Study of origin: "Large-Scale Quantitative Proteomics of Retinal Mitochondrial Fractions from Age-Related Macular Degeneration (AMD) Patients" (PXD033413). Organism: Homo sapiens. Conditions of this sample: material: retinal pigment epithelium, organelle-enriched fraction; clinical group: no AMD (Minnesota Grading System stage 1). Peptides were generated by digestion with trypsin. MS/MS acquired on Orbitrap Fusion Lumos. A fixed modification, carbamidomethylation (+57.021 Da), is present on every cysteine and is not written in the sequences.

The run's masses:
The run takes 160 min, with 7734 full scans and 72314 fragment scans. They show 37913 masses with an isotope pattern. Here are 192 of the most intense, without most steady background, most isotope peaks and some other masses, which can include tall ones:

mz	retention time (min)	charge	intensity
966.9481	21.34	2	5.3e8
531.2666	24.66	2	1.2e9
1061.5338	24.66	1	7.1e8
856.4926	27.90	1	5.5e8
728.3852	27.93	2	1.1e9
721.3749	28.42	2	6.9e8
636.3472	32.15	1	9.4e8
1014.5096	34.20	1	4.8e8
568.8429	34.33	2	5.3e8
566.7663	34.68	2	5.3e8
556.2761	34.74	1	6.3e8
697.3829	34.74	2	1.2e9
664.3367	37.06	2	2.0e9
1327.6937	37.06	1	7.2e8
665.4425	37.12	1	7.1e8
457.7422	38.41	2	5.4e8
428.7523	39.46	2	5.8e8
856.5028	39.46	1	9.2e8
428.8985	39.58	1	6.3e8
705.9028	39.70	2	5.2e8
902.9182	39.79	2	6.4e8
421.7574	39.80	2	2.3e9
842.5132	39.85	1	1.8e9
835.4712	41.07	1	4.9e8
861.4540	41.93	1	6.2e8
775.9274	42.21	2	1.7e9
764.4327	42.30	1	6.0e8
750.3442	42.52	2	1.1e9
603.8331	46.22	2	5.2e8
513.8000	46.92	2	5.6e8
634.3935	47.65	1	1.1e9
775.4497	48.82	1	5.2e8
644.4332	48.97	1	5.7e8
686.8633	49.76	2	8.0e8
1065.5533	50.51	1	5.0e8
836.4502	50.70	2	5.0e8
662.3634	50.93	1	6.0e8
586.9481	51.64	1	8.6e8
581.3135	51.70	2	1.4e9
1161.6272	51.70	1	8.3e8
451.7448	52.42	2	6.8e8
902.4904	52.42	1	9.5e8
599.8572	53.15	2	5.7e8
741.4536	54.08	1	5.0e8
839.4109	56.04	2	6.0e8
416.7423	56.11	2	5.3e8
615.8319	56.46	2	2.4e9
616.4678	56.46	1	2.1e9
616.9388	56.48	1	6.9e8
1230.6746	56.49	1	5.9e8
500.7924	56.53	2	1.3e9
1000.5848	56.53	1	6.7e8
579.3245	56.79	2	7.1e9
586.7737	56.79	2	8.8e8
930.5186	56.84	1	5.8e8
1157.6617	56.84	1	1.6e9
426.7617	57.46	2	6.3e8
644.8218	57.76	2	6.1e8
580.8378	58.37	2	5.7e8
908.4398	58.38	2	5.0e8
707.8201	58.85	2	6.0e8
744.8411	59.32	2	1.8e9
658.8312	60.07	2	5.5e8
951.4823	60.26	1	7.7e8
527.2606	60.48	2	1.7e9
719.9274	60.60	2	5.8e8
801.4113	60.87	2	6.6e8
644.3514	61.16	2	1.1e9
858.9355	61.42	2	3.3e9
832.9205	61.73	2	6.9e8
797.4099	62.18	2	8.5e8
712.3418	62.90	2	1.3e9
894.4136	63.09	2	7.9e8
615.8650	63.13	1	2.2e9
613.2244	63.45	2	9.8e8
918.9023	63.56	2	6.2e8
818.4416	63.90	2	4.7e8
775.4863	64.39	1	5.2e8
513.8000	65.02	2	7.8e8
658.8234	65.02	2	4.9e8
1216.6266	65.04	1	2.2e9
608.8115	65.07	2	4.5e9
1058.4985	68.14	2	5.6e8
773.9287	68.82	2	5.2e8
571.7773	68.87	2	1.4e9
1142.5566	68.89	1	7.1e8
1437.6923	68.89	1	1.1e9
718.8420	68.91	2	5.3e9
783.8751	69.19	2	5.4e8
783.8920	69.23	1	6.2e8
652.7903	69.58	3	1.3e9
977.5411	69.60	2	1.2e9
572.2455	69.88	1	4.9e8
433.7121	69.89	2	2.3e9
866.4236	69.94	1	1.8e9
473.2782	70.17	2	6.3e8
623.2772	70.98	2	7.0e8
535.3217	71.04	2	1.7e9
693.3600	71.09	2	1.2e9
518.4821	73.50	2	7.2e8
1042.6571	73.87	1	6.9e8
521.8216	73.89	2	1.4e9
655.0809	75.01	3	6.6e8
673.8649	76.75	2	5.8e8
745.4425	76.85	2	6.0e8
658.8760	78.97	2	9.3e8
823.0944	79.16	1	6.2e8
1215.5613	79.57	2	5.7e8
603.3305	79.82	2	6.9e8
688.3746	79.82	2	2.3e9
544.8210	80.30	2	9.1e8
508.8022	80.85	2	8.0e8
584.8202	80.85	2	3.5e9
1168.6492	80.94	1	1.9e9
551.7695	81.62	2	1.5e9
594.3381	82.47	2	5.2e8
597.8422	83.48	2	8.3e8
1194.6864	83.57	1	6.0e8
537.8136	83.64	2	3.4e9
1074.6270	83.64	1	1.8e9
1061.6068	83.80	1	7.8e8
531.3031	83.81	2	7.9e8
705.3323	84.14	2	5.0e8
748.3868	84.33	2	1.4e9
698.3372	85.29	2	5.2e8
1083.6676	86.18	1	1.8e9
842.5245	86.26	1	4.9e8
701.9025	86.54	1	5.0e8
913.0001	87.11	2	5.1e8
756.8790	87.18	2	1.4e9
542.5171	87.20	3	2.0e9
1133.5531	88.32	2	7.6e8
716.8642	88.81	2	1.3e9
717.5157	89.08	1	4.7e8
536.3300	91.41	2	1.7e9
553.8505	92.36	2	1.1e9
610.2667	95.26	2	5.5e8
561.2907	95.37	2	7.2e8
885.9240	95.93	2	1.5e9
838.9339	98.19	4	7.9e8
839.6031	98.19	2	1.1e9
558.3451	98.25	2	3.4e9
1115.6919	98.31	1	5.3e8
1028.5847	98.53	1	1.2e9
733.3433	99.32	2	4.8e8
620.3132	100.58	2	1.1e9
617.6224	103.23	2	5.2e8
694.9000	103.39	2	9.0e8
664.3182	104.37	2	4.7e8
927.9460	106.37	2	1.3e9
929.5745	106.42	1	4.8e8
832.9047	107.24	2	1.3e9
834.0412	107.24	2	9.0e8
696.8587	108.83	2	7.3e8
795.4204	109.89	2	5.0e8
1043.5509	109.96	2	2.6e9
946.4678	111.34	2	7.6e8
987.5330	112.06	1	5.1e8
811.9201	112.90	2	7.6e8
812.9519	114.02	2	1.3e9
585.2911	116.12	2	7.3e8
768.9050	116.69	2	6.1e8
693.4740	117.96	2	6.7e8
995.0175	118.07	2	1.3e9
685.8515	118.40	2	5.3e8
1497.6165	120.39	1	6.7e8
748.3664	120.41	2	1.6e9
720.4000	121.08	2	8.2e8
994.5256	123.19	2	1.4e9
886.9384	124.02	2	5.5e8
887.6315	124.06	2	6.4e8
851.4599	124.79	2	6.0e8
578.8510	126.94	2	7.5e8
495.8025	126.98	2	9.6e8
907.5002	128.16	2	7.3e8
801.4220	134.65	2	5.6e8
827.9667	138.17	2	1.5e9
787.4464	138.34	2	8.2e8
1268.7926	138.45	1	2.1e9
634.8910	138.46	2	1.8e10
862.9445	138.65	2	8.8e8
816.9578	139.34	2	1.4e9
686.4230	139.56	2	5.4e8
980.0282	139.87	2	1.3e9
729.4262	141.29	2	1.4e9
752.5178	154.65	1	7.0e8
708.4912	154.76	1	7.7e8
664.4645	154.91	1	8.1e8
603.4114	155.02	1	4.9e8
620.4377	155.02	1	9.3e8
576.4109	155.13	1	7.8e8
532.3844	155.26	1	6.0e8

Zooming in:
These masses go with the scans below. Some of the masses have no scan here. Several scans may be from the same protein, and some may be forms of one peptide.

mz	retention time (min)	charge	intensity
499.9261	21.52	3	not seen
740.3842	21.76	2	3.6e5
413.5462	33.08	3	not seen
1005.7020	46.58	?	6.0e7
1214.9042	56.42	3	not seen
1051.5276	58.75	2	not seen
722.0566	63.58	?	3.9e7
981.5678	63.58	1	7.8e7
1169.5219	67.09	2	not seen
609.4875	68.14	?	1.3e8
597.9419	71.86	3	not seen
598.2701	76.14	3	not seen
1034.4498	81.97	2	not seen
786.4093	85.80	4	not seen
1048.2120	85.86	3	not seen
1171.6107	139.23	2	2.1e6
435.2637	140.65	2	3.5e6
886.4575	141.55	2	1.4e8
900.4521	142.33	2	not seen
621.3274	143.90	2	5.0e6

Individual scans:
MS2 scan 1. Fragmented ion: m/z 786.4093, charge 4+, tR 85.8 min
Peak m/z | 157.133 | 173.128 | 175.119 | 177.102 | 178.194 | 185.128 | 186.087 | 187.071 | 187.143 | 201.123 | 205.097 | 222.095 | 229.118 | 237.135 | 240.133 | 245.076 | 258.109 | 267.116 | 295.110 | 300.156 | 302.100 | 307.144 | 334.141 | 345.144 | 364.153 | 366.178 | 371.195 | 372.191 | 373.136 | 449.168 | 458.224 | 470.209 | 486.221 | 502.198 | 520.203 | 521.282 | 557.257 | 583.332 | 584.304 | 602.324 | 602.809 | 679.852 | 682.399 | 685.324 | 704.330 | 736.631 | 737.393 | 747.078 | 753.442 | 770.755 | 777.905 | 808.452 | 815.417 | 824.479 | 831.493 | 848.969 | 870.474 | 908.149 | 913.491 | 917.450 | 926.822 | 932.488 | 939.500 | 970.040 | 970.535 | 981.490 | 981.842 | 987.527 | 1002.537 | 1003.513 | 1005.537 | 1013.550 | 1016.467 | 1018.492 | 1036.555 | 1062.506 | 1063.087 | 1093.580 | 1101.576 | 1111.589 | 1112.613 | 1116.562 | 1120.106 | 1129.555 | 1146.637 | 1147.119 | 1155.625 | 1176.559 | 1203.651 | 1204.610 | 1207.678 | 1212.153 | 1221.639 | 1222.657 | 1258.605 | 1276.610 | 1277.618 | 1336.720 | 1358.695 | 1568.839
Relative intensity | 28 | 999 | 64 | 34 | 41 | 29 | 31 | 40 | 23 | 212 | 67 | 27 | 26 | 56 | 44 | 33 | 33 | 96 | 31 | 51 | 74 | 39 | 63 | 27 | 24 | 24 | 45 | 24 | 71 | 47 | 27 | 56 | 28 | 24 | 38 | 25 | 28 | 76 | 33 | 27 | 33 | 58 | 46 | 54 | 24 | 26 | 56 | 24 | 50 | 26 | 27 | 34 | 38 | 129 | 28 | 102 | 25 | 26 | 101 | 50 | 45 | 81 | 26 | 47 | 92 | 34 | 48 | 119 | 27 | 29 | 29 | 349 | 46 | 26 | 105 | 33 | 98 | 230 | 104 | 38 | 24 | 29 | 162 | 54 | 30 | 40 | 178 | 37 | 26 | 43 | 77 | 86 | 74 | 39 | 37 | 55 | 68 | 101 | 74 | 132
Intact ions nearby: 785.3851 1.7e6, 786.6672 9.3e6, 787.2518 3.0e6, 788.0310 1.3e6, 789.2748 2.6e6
Proposed sequence: SIFGEDALANVSIEKPIHQGPDAAVTGHIR (firm)
Fragment ions: a2 at 173.128, y19++ at 1013.550, y11 at 1093.580, b2 at 201.123, y22++ at 1155.625, y21++ at 1120.106, y15 at 1568.839, y8 at 824.479, y10 at 1036.555, y16++ at 848.969, y17++ at 913.491, y20++ at 1063.087, y18++ iso1 at 970.535, y23++ at 1212.153, y27+++ at 932.488, y5 at 583.332, y13 at 1358.695, internal GED at 302.100, y12 at 1221.639, internal GEDA at 373.136, internal FG at 205.097, y1 at 175.119, internal FGE at 334.141, y13++ at 679.852, internal DAL at 300.156, y7 at 753.442, internal FGED at 449.168, y18++ at 970.040, y6 at 682.399, internal DALA at 371.195, y12-NH3 at 1204.610, y22-NH3++ at 1147.119, internal GE at 187.071, y21-NH3++ at 1111.589, internal FG-CO at 177.102, y23+++ at 808.452, y12-NH3++ at 602.809, internal ED at 245.076, internal DAA at 258.109, internal AN at 186.087, y22-H2O++ at 1146.637, internal AL at 185.128, internal AL-CO at 157.133, y12-H2O++ at 602.324, b10 at 1018.492, y9 at 939.500, y22+++ at 770.755, y23-NH3++ at 1203.651, y25+++ at 870.474, internal ANVS at 372.191, y21+++ at 747.078

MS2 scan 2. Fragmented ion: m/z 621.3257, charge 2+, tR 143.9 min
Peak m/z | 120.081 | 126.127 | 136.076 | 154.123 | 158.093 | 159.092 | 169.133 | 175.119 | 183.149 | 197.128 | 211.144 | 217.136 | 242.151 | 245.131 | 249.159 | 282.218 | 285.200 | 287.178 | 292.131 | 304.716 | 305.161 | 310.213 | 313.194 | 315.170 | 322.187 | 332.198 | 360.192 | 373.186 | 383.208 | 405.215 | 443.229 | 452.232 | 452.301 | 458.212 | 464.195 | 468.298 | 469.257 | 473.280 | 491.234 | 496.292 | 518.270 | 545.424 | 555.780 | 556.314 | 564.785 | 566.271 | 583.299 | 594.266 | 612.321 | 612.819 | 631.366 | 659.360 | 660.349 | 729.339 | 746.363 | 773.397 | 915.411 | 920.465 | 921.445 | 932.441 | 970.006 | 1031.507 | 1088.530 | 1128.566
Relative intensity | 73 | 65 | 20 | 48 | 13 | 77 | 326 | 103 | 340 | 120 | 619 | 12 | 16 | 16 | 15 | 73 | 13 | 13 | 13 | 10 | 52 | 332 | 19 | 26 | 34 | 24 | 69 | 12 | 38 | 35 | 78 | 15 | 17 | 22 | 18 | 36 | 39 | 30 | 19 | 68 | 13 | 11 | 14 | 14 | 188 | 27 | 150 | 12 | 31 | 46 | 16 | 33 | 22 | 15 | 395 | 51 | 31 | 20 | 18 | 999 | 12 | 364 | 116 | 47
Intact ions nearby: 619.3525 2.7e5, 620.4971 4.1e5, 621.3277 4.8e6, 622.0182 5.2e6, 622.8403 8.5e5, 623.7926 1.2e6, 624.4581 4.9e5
Proposed sequence: LPVVCWKN[Ammonia-loss]SR (speculative)
Fragment ions: y7 at 932.441, b2 at 211.144, y8 at 1031.507, a2 at 183.149, b3 at 310.213, internal PV-CO at 169.133, y9++ at 564.785, internal PV at 197.128, y1 at 175.119, imm. W at 159.092, a3 at 282.218, y9 at 1128.566, precursor-NH3++ at 612.819, y7-NH3 at 915.411, precursor-H2O++ at 612.321, y7-NH3++ at 458.212, y9-H2O++ at 555.780, y1-NH3 at 158.093

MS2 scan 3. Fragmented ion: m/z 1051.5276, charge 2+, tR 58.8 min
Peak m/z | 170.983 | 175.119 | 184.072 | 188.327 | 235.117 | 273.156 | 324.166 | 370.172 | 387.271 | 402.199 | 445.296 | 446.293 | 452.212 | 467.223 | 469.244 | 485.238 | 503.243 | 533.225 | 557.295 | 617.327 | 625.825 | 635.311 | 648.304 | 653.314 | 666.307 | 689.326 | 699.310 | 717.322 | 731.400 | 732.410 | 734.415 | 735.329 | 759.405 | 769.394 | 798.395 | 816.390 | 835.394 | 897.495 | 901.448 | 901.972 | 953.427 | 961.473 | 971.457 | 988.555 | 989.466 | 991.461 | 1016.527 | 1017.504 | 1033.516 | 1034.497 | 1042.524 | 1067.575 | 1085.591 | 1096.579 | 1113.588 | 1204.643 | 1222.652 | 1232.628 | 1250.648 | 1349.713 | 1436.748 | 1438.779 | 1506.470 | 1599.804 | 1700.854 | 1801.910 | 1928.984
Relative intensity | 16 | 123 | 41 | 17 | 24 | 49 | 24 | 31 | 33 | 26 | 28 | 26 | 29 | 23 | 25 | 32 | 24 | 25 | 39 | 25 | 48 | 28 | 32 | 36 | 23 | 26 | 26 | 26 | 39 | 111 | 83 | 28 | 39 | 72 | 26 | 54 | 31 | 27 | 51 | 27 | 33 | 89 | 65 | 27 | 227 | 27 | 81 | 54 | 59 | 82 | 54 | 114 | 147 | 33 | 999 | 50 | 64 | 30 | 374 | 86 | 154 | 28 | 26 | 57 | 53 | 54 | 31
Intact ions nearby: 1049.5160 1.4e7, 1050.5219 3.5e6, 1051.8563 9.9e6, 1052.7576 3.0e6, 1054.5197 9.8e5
Proposed sequence: GSGVTTYSVHPGTVQS[Formyl]ELVR (tentative); alternatively GSGVTTYSVHPGT[Formyl]VQSELVR (tentative)
Fragment ions (first sequence): y10 at 1113.588, y11 at 1250.648, b10 at 989.466, y13 at 1436.748, y1 at 175.119, a10 at 961.473, y12 at 1349.713, y9 at 1016.527, b10-H2O at 971.457, y14 at 1599.804, y16 at 1801.910, precursor-H2O++ at 1042.524, y15 at 1700.854, y16++ at 901.448, y11++ at 625.825, b3-H2O at 184.072, y10++ at 557.295, y6 at 759.405, y3 at 387.271, b6-H2O at 485.238, b7-H2O at 648.304, y11-H2O at 1232.628, b8-H2O at 735.329, b5 at 402.199, internal HP at 235.117, b6 at 503.243, internal SVH at 324.166, b7 at 666.307

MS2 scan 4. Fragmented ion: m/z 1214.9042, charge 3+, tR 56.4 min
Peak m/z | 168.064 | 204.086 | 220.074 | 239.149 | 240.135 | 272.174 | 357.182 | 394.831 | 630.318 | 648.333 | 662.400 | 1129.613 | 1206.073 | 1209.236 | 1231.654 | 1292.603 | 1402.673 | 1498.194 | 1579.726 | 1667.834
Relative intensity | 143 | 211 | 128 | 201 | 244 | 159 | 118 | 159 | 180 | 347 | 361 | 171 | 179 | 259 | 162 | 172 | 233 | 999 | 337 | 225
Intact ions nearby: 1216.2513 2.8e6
Proposed sequence: EVQKYPNAELAWCQEEHKNQGYYDYVKPR (good)
Fragment ions: y24++ at 1498.194, y5 at 662.400, b5 at 648.333, y25++ at 1579.726, precursor-NH3+++ at 1209.236, y11 at 1402.673, y13 at 1667.834, b5-H2O at 630.318, y20++ at 1292.603, y2 at 272.174, b3 at 357.182

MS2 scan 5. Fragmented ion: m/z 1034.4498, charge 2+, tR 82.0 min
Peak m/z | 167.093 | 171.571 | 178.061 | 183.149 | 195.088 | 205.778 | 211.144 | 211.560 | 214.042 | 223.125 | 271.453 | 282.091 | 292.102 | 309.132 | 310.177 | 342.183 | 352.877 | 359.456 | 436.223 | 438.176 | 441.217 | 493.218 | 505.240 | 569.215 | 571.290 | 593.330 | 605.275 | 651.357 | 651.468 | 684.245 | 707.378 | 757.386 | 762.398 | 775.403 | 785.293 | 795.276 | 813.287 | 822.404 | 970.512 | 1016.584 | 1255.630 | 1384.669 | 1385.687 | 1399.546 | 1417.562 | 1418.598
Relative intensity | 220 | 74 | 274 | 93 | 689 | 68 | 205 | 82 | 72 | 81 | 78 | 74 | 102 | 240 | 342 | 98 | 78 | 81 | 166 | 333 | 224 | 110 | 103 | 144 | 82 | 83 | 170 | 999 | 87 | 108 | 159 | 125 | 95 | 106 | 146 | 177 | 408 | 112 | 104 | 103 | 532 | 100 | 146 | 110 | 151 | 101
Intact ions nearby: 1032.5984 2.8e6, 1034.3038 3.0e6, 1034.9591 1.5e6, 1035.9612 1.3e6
Proposed sequence: GHNEMDEPMFTQPLMYK (firm)
Fragment ions: y5 at 651.357, b2 at 195.088, y10 at 1255.630, b7 at 813.287, y2 at 310.177, b4 at 438.176, b3 at 309.132, y3 at 441.217, a2 at 167.093, internal PL at 211.144, b7-H2O at 795.276, internal PMFTQ at 605.275, b12 at 1417.562, a7 at 785.293, b5 at 569.215, b12-H2O at 1399.546, b6 at 684.245, b3-NH3 at 292.102, y11 at 1384.669, y6-NH3 at 762.398, internal PL-CO at 183.149

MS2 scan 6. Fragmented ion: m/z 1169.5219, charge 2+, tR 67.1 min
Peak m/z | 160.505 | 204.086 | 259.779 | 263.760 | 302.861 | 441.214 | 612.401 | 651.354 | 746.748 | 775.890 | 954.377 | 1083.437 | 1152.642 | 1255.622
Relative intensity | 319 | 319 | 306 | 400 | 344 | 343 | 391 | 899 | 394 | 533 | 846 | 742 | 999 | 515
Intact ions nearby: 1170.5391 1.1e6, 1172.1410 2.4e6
Against scan 5, the neutral mass is about 270.14 Da heavier. Recurring here: scan 5's y3, y5 and y10. Moved by the same mass: scan 5's b6 to 954.377 (b8 here), b7 to 1083.437 (b9 here).
Proposed sequence: RNGHNEMDEPMFTQPLMYK (tentative)
Fragment ions: y5 at 651.354, b8 at 954.377, b9 at 1083.437, y10 at 1255.622, y3 at 441.214

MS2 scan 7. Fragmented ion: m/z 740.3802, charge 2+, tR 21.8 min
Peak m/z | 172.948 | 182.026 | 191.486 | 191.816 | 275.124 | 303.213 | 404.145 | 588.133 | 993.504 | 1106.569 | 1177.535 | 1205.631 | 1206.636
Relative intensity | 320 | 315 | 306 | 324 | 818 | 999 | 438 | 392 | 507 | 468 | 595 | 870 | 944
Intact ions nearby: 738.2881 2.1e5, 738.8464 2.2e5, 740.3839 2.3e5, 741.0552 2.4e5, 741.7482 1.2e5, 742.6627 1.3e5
Proposed sequence: HHVLHDQNVD[Dehydrated]KR (speculative); alternatively HHVLHD[Dehydrated]QNVDKR (speculative)
Fragment ions (first sequence): y2 at 303.213, y10 iso1 at 1206.636, y10 at 1205.631, b2 at 275.124, b10 at 1177.535, y9 at 1106.569

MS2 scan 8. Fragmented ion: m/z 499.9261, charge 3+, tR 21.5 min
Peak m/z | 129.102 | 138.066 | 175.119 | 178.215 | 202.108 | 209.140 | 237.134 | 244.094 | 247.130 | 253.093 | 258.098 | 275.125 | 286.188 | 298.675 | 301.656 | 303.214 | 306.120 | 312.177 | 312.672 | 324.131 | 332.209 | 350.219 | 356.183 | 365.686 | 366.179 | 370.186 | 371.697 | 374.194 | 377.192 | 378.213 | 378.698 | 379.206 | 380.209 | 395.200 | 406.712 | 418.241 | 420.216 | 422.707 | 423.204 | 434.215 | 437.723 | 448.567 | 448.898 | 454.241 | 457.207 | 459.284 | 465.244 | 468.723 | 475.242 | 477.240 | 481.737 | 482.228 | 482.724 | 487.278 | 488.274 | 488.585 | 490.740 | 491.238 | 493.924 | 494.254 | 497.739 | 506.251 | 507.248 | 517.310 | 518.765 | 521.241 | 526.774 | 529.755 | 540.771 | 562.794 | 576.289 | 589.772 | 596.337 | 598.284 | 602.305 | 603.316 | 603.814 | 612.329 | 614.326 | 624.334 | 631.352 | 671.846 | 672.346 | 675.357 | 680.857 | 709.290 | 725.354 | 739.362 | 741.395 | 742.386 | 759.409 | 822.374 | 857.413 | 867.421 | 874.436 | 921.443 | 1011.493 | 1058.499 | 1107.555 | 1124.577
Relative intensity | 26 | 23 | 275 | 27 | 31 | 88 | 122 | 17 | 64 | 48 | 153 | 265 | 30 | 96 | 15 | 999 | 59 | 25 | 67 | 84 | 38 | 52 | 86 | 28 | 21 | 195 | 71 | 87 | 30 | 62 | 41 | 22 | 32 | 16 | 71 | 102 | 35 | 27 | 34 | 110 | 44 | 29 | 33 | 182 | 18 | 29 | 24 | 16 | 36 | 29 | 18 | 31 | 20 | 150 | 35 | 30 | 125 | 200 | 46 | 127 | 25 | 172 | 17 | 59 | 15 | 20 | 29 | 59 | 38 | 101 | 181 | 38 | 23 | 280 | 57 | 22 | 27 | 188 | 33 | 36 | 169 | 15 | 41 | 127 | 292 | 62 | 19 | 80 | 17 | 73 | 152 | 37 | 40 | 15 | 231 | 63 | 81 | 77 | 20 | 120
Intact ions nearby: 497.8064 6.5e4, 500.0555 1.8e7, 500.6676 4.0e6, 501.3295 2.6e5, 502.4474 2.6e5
Proposed sequence: HHVLHDQNVDKR (firm)
Fragment ions: y2 at 303.214, y11++ at 680.857, b10++ at 598.284, y1 at 175.119, b2 at 275.125, y7 at 874.436, b8++ at 491.238, b6++ at 370.186, y10++ at 612.329, y11+++ at 454.241, y8++ at 506.251, y5 at 631.352, y6 at 759.409, b4 at 487.278, precursor-NH3+++ at 494.254, internal HV at 237.134, y9 at 1124.577, b7++ at 434.215, y3 at 418.241, y9++ at 562.794, internal HV-CO at 209.140, b3 at 374.194, b3-H2O at 356.183, y8 at 1011.493, b6 at 739.362, y6-NH3 at 742.386, y6-NH3++ at 371.697, b5++ at 312.672, a2 at 247.130, y4 at 517.310, internal HVL at 350.219, internal HD at 253.093, precursor-H2O+++ at 493.924, y7++ at 437.723, y11-NH3++ at 672.346, y7-NH3 at 857.413, b9++ at 540.771, b10-NH3++ at 589.772, b5 at 624.334, y5-NH3 at 614.326, y6++ at 380.209, b8-H2O++ at 482.228, y2-NH3 at 286.188, a4 at 459.284, y10-NH3++ at 603.814, y8-NH3++ at 497.739, internal VLHD at 465.244, b2++ at 138.066, a5 at 596.337, internal LHD at 366.179, b8-NH3++ at 482.724, y9-NH3 at 1107.555, internal DQNV at 457.207, internal DQ at 244.094, y6-H2O at 741.395, y11-H2O++ at 671.846, b7 at 867.421
Looks chimeric with: EGHVTYHR, 2+, precursor 499.74. Ions: y2 at 312.177, b3 at 324.131, y3 at 475.242, y4 at 576.289, y5 at 675.357

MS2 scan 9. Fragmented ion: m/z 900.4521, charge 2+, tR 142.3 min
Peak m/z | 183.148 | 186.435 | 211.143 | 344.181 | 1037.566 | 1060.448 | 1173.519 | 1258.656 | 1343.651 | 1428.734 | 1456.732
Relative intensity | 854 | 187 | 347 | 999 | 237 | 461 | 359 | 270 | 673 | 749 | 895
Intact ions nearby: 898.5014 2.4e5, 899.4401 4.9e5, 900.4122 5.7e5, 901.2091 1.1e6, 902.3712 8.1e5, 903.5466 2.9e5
Proposed sequence: RLWDVS[Formyl]CDLLGLPID (speculative); alternatively [Formyl]-RLWDVSCDLLGLPID (speculative)
Fragment ions (first sequence): y3 at 344.181, b12 at 1456.732, internal LP-CO at 183.148, a12 at 1428.734, b11 at 1343.651, b8 at 1060.448, b9 at 1173.519, internal LP at 211.143

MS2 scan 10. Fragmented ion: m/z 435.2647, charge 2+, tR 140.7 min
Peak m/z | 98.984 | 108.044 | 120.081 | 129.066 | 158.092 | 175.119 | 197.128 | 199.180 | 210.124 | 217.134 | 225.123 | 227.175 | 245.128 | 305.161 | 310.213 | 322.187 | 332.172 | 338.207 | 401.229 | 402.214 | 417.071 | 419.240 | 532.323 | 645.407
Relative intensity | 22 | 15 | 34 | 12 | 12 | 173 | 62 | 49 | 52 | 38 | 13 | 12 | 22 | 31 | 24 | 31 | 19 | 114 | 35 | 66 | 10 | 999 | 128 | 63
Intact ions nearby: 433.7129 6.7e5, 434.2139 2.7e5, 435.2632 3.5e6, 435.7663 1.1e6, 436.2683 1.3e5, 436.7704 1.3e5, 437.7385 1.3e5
Proposed sequence: [Gln->pyro-Glu]-QILLPFR (firm)
Fragment ions: y3 at 419.240, y1 at 175.119, y4 at 532.323, b3 at 338.207, y3-NH3 at 402.214, y5 at 645.407, a2 at 197.128, internal IL-CO at 199.180, internal PF-CO at 217.134, y3-H2O at 401.229, imm. F at 120.081, y2 at 322.187, y2-NH3 at 305.161, a3 at 310.213, internal PF at 245.128, b2 at 225.123, y1-NH3 at 158.092, internal IL at 227.175

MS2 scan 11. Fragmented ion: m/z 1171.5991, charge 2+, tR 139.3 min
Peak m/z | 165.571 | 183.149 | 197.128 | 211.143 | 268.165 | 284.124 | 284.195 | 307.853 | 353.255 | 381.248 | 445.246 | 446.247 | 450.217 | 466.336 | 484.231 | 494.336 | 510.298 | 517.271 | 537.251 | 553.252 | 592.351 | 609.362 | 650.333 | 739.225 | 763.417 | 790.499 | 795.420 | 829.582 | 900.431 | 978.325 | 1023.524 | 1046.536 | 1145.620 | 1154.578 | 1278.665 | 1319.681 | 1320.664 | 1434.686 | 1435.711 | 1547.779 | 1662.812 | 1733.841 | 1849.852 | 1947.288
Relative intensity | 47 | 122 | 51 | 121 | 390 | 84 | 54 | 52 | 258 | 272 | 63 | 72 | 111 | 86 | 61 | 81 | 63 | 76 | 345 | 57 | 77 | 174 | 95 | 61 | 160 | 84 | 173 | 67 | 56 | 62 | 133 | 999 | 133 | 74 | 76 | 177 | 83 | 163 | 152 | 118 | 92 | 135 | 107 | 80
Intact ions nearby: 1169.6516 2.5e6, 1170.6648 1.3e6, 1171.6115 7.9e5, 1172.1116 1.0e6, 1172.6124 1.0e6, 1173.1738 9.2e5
Proposed sequence: PLGILDADLDSSVPADIISSTDK (firm)
Fragment ions: y10 at 1046.536, b3 at 268.165, y5 at 537.251, b4 at 381.248, a4 at 353.255, y13 at 1319.681, b6 at 609.362, b8 at 795.420, y14 at 1434.686, y7 at 763.417, y17 at 1733.841, b10 at 1023.524, y11 at 1145.620, a2 at 183.149, b2 at 211.143, y15 at 1547.779, y4 at 450.217, y6 at 650.333, y16 at 1662.812, a5 at 466.336, internal PAD at 284.124, b5 at 494.336, b13-H2O at 1278.665, internal LGI at 284.195, internal VP at 197.128

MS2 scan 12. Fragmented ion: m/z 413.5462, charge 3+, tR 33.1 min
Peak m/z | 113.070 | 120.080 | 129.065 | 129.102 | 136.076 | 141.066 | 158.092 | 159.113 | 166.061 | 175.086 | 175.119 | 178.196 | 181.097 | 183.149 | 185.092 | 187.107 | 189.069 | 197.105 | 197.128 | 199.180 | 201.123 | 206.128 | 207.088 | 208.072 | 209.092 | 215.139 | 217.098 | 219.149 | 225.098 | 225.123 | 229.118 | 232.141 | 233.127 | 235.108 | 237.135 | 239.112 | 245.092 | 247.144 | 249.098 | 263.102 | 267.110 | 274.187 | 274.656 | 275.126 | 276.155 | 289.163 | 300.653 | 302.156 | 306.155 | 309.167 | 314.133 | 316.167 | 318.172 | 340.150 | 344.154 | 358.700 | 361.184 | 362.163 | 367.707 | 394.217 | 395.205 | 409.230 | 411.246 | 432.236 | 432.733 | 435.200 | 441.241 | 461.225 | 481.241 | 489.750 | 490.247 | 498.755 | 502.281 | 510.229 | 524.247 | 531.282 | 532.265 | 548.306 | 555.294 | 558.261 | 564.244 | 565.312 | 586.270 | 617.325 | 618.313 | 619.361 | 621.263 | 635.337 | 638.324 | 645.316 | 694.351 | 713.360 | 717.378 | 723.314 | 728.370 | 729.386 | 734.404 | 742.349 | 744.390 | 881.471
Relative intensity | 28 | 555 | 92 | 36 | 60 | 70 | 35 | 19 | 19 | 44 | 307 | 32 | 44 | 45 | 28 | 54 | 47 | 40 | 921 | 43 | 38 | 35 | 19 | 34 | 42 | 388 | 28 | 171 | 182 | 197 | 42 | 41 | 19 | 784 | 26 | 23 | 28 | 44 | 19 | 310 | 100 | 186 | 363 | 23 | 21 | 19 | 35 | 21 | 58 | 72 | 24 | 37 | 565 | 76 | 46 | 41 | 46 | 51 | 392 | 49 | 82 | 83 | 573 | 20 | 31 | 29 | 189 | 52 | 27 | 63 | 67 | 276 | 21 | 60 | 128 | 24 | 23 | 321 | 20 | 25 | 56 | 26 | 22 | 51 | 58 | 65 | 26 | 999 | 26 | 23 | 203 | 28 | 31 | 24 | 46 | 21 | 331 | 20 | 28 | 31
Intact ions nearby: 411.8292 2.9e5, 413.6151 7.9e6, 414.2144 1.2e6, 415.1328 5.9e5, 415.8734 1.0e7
Proposed sequence: ELDFVSHHVR (firm)
Fragment ions: y5 at 635.337, internal DF-CO at 235.108, y3 at 411.246, y5++ at 318.172, imm. F at 120.080, y6++ at 367.707, a2 at 215.139, y4++ at 274.656, y6 at 734.404, y4 at 548.306, internal DF at 263.102, y1 at 175.119, y8++ at 498.755, b2-H2O at 225.123, y7++ at 441.241, y2 at 274.187, internal SH at 225.098, internal FV-CO at 219.149, b3-H2O at 340.150, y5-H2O++ at 309.167, y8-H2O++ iso1 at 490.247, y8-H2O++ at 489.750, y5-NH3 at 618.313, internal VS at 187.107, internal VSHH at 461.225, y5-H2O at 617.325, y3-NH3 at 394.217, internal FV at 247.144, internal LD at 229.118, y6-H2O++ at 358.700, internal SH-CO at 197.105, internal LD-CO at 201.123, y1-NH3 at 158.092, y3++ at 206.128, y7 at 881.471, y6-NH3 at 717.378, internal HV at 237.135, y4-NH3 at 531.282, internal HH at 275.126, y9++ at 555.294, y7-H2O++ at 432.236, internal VS-CO at 159.113, internal SH-H2O at 207.088

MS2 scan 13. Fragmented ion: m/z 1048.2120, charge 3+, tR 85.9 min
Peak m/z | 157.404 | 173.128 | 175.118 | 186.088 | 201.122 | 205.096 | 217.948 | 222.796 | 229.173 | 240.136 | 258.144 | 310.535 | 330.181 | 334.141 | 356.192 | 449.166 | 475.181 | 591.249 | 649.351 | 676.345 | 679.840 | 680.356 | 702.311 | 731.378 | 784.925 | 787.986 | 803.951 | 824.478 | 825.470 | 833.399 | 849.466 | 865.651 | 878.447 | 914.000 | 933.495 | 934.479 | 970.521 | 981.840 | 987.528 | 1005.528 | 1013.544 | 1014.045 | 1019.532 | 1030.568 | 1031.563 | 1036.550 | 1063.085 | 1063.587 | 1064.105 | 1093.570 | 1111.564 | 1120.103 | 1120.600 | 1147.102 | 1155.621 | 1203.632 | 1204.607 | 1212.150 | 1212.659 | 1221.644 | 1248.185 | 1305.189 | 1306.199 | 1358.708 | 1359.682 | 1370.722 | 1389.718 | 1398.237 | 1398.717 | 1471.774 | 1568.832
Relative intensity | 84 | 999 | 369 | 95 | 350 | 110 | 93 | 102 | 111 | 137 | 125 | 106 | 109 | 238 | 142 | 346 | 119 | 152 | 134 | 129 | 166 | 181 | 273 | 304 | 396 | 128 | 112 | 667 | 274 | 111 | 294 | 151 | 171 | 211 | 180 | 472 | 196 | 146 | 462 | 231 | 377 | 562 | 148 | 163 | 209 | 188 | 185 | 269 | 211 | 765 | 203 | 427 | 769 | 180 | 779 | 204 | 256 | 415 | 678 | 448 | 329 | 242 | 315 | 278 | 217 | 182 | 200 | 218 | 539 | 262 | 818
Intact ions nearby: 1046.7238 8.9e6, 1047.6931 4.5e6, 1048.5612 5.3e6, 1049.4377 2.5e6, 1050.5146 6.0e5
Same neutral mass as scan 1, in a different charge state and at about the same time. Recurring here: that scan's y13, y13++, y15, y19++, y20++, y21++, y22++ and y23++.
Proposed sequence: SIFGEDALANVSIEKPIHQGPDAAVTGHIR (firm)
Fragment ions: a2 at 173.128, y15 at 1568.832, y22++ at 1155.621, y21++ iso1 at 1120.600, y11 at 1093.570, y23++ iso1 at 1212.659, y8 at 824.478, y19++ iso1 at 1014.045, y12 at 1221.644, y21++ at 1120.103, y23++ at 1212.150, y15++ at 784.925, y19++ at 1013.544, y1 at 175.118, b2 at 201.122, internal FGED at 449.166, y13 at 1358.708, b7-H2O at 702.311, y20++ iso1 at 1063.587, y14 at 1471.774, b12 at 1204.607, y25++ at 1305.189, internal FGE at 334.141, y27++ at 1398.237, b27++ at 1359.682, y12-H2O at 1203.632, y27-NH3++ at 1389.718, y10 at 1036.550, y20++ at 1063.085, y22-NH3++ at 1147.102, y13++ at 679.840, y10-NH3 at 1019.532, internal EK-H2O at 240.136, internal EK at 258.144, b8 at 833.399, internal FG at 205.096, b3-H2O at 330.181, internal AN at 186.088

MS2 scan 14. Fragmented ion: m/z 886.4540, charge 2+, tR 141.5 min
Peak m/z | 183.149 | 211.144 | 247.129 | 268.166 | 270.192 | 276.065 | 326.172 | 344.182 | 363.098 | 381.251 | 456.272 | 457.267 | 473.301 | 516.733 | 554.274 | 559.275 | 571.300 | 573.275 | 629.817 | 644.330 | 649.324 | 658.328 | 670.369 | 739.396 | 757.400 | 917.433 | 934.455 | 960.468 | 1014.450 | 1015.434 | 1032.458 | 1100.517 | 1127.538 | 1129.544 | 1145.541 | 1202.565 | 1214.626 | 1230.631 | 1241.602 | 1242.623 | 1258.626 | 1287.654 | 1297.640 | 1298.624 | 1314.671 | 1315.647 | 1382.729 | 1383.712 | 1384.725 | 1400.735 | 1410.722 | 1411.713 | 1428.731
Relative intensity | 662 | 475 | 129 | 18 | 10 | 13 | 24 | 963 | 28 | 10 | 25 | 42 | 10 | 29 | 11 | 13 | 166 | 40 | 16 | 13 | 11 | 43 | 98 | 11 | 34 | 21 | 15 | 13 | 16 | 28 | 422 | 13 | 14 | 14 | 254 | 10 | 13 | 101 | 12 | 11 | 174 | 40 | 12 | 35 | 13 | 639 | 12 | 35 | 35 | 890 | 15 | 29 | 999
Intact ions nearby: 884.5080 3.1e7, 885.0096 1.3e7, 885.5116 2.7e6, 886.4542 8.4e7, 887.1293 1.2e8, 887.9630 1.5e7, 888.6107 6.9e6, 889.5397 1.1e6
Proposed sequence: RLWDVSCDLLGLPID (firm)
Fragment ions: b12 at 1428.731, y3 at 344.182, a12 at 1400.735, internal LP-CO at 183.149, b11 at 1315.647, internal LP at 211.144, b8 at 1032.458, b9 at 1145.541, b10 at 1258.626, b4 at 571.300, y2 at 247.129, a10 at 1230.631, b5 at 670.369, b11++ at 658.328, y4 at 457.267, b9++ at 573.275, a11 at 1287.654, b11-NH3 at 1298.624, b6 at 757.400, b12-NH3 at 1411.713, b8++ at 516.733, internal SCD at 363.098, b8-NH3 at 1015.434, b3 at 456.272, y3-H2O at 326.172, b7 at 917.433, internal GLP at 268.166, b8-H2O at 1014.450, b10++ at 629.817, b12-H2O at 1410.722, b9-H2O at 1127.538, internal CD at 276.065, b11-H2O at 1297.640, b10-NH3 at 1241.602, b11-H2O++ at 649.324, b6-H2O at 739.396, b4-NH3 at 554.274, b2 at 270.192, internal LGLP at 381.251

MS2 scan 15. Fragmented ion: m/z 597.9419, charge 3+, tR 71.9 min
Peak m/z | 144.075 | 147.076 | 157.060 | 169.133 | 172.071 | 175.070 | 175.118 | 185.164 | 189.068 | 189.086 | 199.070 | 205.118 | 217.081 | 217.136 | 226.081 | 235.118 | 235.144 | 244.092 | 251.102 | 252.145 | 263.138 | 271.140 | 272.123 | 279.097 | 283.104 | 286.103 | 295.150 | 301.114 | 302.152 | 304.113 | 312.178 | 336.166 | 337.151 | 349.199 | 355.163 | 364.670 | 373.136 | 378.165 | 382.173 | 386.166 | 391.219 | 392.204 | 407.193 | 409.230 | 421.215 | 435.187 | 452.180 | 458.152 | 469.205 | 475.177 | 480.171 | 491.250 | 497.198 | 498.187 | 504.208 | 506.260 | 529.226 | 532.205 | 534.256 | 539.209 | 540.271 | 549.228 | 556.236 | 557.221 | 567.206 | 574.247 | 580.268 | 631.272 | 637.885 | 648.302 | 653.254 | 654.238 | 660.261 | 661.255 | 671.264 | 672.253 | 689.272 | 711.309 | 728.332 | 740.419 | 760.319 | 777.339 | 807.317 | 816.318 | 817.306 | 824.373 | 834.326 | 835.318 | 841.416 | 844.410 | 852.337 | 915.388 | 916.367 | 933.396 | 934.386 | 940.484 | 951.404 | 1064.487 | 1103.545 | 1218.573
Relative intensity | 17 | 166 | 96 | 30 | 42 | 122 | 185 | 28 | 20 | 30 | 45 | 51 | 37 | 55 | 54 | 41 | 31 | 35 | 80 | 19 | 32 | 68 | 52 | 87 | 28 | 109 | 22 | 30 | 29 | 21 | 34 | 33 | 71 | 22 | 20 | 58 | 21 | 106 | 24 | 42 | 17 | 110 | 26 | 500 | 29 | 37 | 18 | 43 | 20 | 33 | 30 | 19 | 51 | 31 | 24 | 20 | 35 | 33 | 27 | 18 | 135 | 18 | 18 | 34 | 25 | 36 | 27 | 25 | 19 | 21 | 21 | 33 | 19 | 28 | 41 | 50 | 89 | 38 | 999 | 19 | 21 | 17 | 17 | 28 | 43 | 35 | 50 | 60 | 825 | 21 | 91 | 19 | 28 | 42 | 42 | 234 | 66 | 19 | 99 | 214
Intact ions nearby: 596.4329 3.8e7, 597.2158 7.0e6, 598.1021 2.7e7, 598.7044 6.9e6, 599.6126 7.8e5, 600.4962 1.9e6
Proposed sequence: SSENGVDYVIMGMPHR (firm)
Fragment ions: y6 at 728.332, y7 at 841.416, y3 at 409.230, y8 at 940.484, y10 at 1218.573, y1 at 175.118, a2 at 147.076, y4 at 540.271, b2 at 175.070, y3-NH3 at 392.204, b3-H2O at 286.103, internal VDY at 378.165, y9 at 1103.545, b2-H2O at 157.060, b8 at 852.337, b7 at 689.272, internal DY at 279.097, internal DY-CO at 251.102, internal NGV at 271.140, b9 at 951.404, y6++ at 364.670, internal EN-H2O at 226.081, internal GVD at 272.123, y3++ at 205.118, b8-H2O at 834.326, internal SE-H2O at 199.070, b5-NH3 at 458.152, internal NGVD at 386.166, internal NG at 172.071, b9-H2O at 933.396, internal PH at 235.118, b7-H2O at 671.264, y6-NH3 at 711.309, internal SE at 217.081, internal GVDY at 435.187, b6 at 574.247, internal EN at 244.092, y2 at 312.178, b6-NH3 at 557.221, b5 at 475.177, internal YV at 263.138, internal YV-CO at 235.144, internal SE-CO at 189.086, internal ENG at 301.114, y7++ at 421.215, internal IMG at 302.152, internal ENG-H2O at 283.104, y5-NH3 at 580.268, y2-NH3 at 295.150, b3 at 304.113, internal MG at 189.068, internal DYVI at 491.250, b10 at 1064.487, b6-H2O at 556.236, y3-H2O at 391.219, internal NG-CO at 144.075

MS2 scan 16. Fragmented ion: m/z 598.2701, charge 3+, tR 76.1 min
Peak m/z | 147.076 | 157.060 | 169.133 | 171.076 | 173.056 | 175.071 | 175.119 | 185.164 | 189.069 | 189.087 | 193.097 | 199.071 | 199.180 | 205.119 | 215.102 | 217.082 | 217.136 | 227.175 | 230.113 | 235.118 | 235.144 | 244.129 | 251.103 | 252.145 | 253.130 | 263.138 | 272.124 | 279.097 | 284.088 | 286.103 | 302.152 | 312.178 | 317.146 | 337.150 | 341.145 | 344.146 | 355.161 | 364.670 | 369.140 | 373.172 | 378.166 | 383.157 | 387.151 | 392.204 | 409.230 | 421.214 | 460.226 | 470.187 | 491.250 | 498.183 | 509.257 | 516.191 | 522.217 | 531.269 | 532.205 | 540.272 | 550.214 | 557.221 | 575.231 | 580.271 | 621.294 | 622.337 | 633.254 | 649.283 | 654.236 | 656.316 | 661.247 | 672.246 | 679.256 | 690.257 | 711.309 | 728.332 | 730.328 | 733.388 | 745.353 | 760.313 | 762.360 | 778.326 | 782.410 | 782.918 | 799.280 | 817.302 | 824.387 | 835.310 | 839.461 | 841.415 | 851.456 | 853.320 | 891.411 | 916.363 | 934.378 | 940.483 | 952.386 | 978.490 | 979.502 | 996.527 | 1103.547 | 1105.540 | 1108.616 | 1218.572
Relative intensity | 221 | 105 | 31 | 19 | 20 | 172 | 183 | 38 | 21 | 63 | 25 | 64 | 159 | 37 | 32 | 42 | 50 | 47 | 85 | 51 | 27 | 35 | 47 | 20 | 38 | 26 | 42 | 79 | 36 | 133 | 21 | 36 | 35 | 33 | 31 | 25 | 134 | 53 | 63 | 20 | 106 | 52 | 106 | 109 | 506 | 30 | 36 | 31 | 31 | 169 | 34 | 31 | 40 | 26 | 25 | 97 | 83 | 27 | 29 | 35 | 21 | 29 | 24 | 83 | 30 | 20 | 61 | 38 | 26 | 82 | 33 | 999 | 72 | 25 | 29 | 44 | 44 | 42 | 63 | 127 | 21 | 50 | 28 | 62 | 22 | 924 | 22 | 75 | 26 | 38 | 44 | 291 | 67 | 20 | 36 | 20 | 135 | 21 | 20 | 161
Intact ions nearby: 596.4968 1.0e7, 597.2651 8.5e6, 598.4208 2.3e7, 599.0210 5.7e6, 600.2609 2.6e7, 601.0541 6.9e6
Compared with scan 15, the neutral mass is about 0.98 Da heavier. The peaks in common include that scan's y4, y6, y6++, y7, y7++, y8, y9 and y10. Moved by the same mass: that scan's b6 to 575.231, b7 to 690.257, b8 to 853.320, b9 to 952.386.
Proposed sequence: SSEN[Deamidated]GVDYVIMGMPHR (good)
Fragment ions: y6 at 728.332, y7 at 841.415, y3 at 409.230, y8 at 940.483, a2 at 147.076, y1 at 175.119, b2 at 175.071, y10 at 1218.572, y9 at 1103.547, b3-H2O at 286.103, y3-NH3 at 392.204, internal VDY at 378.166, internal N[Deamidated]GVD at 387.151, b2-H2O at 157.060, y4 at 540.272, b7 at 690.257, internal DY at 279.097, b8 at 853.320, b9 at 952.386, internal SE-H2O at 199.071, internal SE-CO at 189.087, b8-H2O at 835.310, y6++ at 364.670, internal PH at 235.118, internal DY-CO at 251.103, b9-H2O at 934.378, internal N[Deamidated]GV at 272.124, internal SE at 217.082, b7-H2O at 672.246, y3++ at 205.119, y2 at 312.178, y5-NH3 at 580.271, y6-NH3 at 711.309, internal VD at 215.102, internal DYVI at 491.250, y7++ at 421.214, b6 at 575.231, y13++ at 745.353, y7-NH3 at 824.387, internal YV-CO at 235.144, b6-H2O at 557.221, internal YV at 263.138, internal IMG at 302.152, internal MG at 189.069, internal N[Deamidated]G at 173.056

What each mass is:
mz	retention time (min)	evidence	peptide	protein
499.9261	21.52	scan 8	HHVLHDQNVDKR	OGDH
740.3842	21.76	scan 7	HHVLHDQNVD[Dehydrated]KR (only a guess)	OGDH, if the peptide is right
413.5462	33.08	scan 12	ELDFVSHHVR	NUCB1
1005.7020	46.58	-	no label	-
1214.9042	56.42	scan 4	EVQKYPNAELAWCQEEHKNQGYYDYVKPR	OGDH
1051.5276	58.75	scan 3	GSGVTTYSVHPGTVQS[Formyl]ELVR (site uncertain)	RDH11
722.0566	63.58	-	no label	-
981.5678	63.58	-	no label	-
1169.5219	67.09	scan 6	RNGHNEMDEPMFTQPLMYK (uncertain)	OGDH, if the peptide is right
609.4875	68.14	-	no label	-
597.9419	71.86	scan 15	SSENGVDYVIMGMPHR	OGDH
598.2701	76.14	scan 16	SSEN[Deamidated]GVDYVIMGMPHR	OGDH
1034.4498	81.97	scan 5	GHNEMDEPMFTQPLMYK	OGDH (or a close relative)
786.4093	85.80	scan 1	SIFGEDALANVSIEKPIHQGPDAAVTGHIR	COPB1
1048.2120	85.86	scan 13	SIFGEDALANVSIEKPIHQGPDAAVTGHIR	COPB1
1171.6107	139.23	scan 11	PLGILDADLDSSVPADIISSTDK	OGDH
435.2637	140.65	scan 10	[Gln->pyro-Glu]-QILLPFR	OGDH (or a close relative)
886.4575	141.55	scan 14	RLWDVSCDLLGLPID	RDH11
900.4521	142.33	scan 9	RLWDVS[Formyl]CDLLGLPID (only a guess)	RDH11, if the peptide is right
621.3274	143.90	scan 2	LPVVCWKN[Ammonia-loss]SR (only a guess)	SBF2, if the peptide is right

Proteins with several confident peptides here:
- Scans 3 and 14: 2 peptides of Retinol dehydrogenase 11 (RDH11, Q8TC12). These scans cover residues 222-241 and 304-318 of its 318 residues. Scan 9 may belong here too.
- Scans 4, 5, 8, 10, 11, 15 and 16: 6 peptides of 2-oxoglutarate dehydrogenase complex component E1 (OGDH, Q02218). These scans cover residues 149-171, 297-312, 512-528, 687-698, 845-851 and 944-972 of its 1023 residues. 2 of the peptides could also come from a close relative. Scans 6 and 7 may belong here too.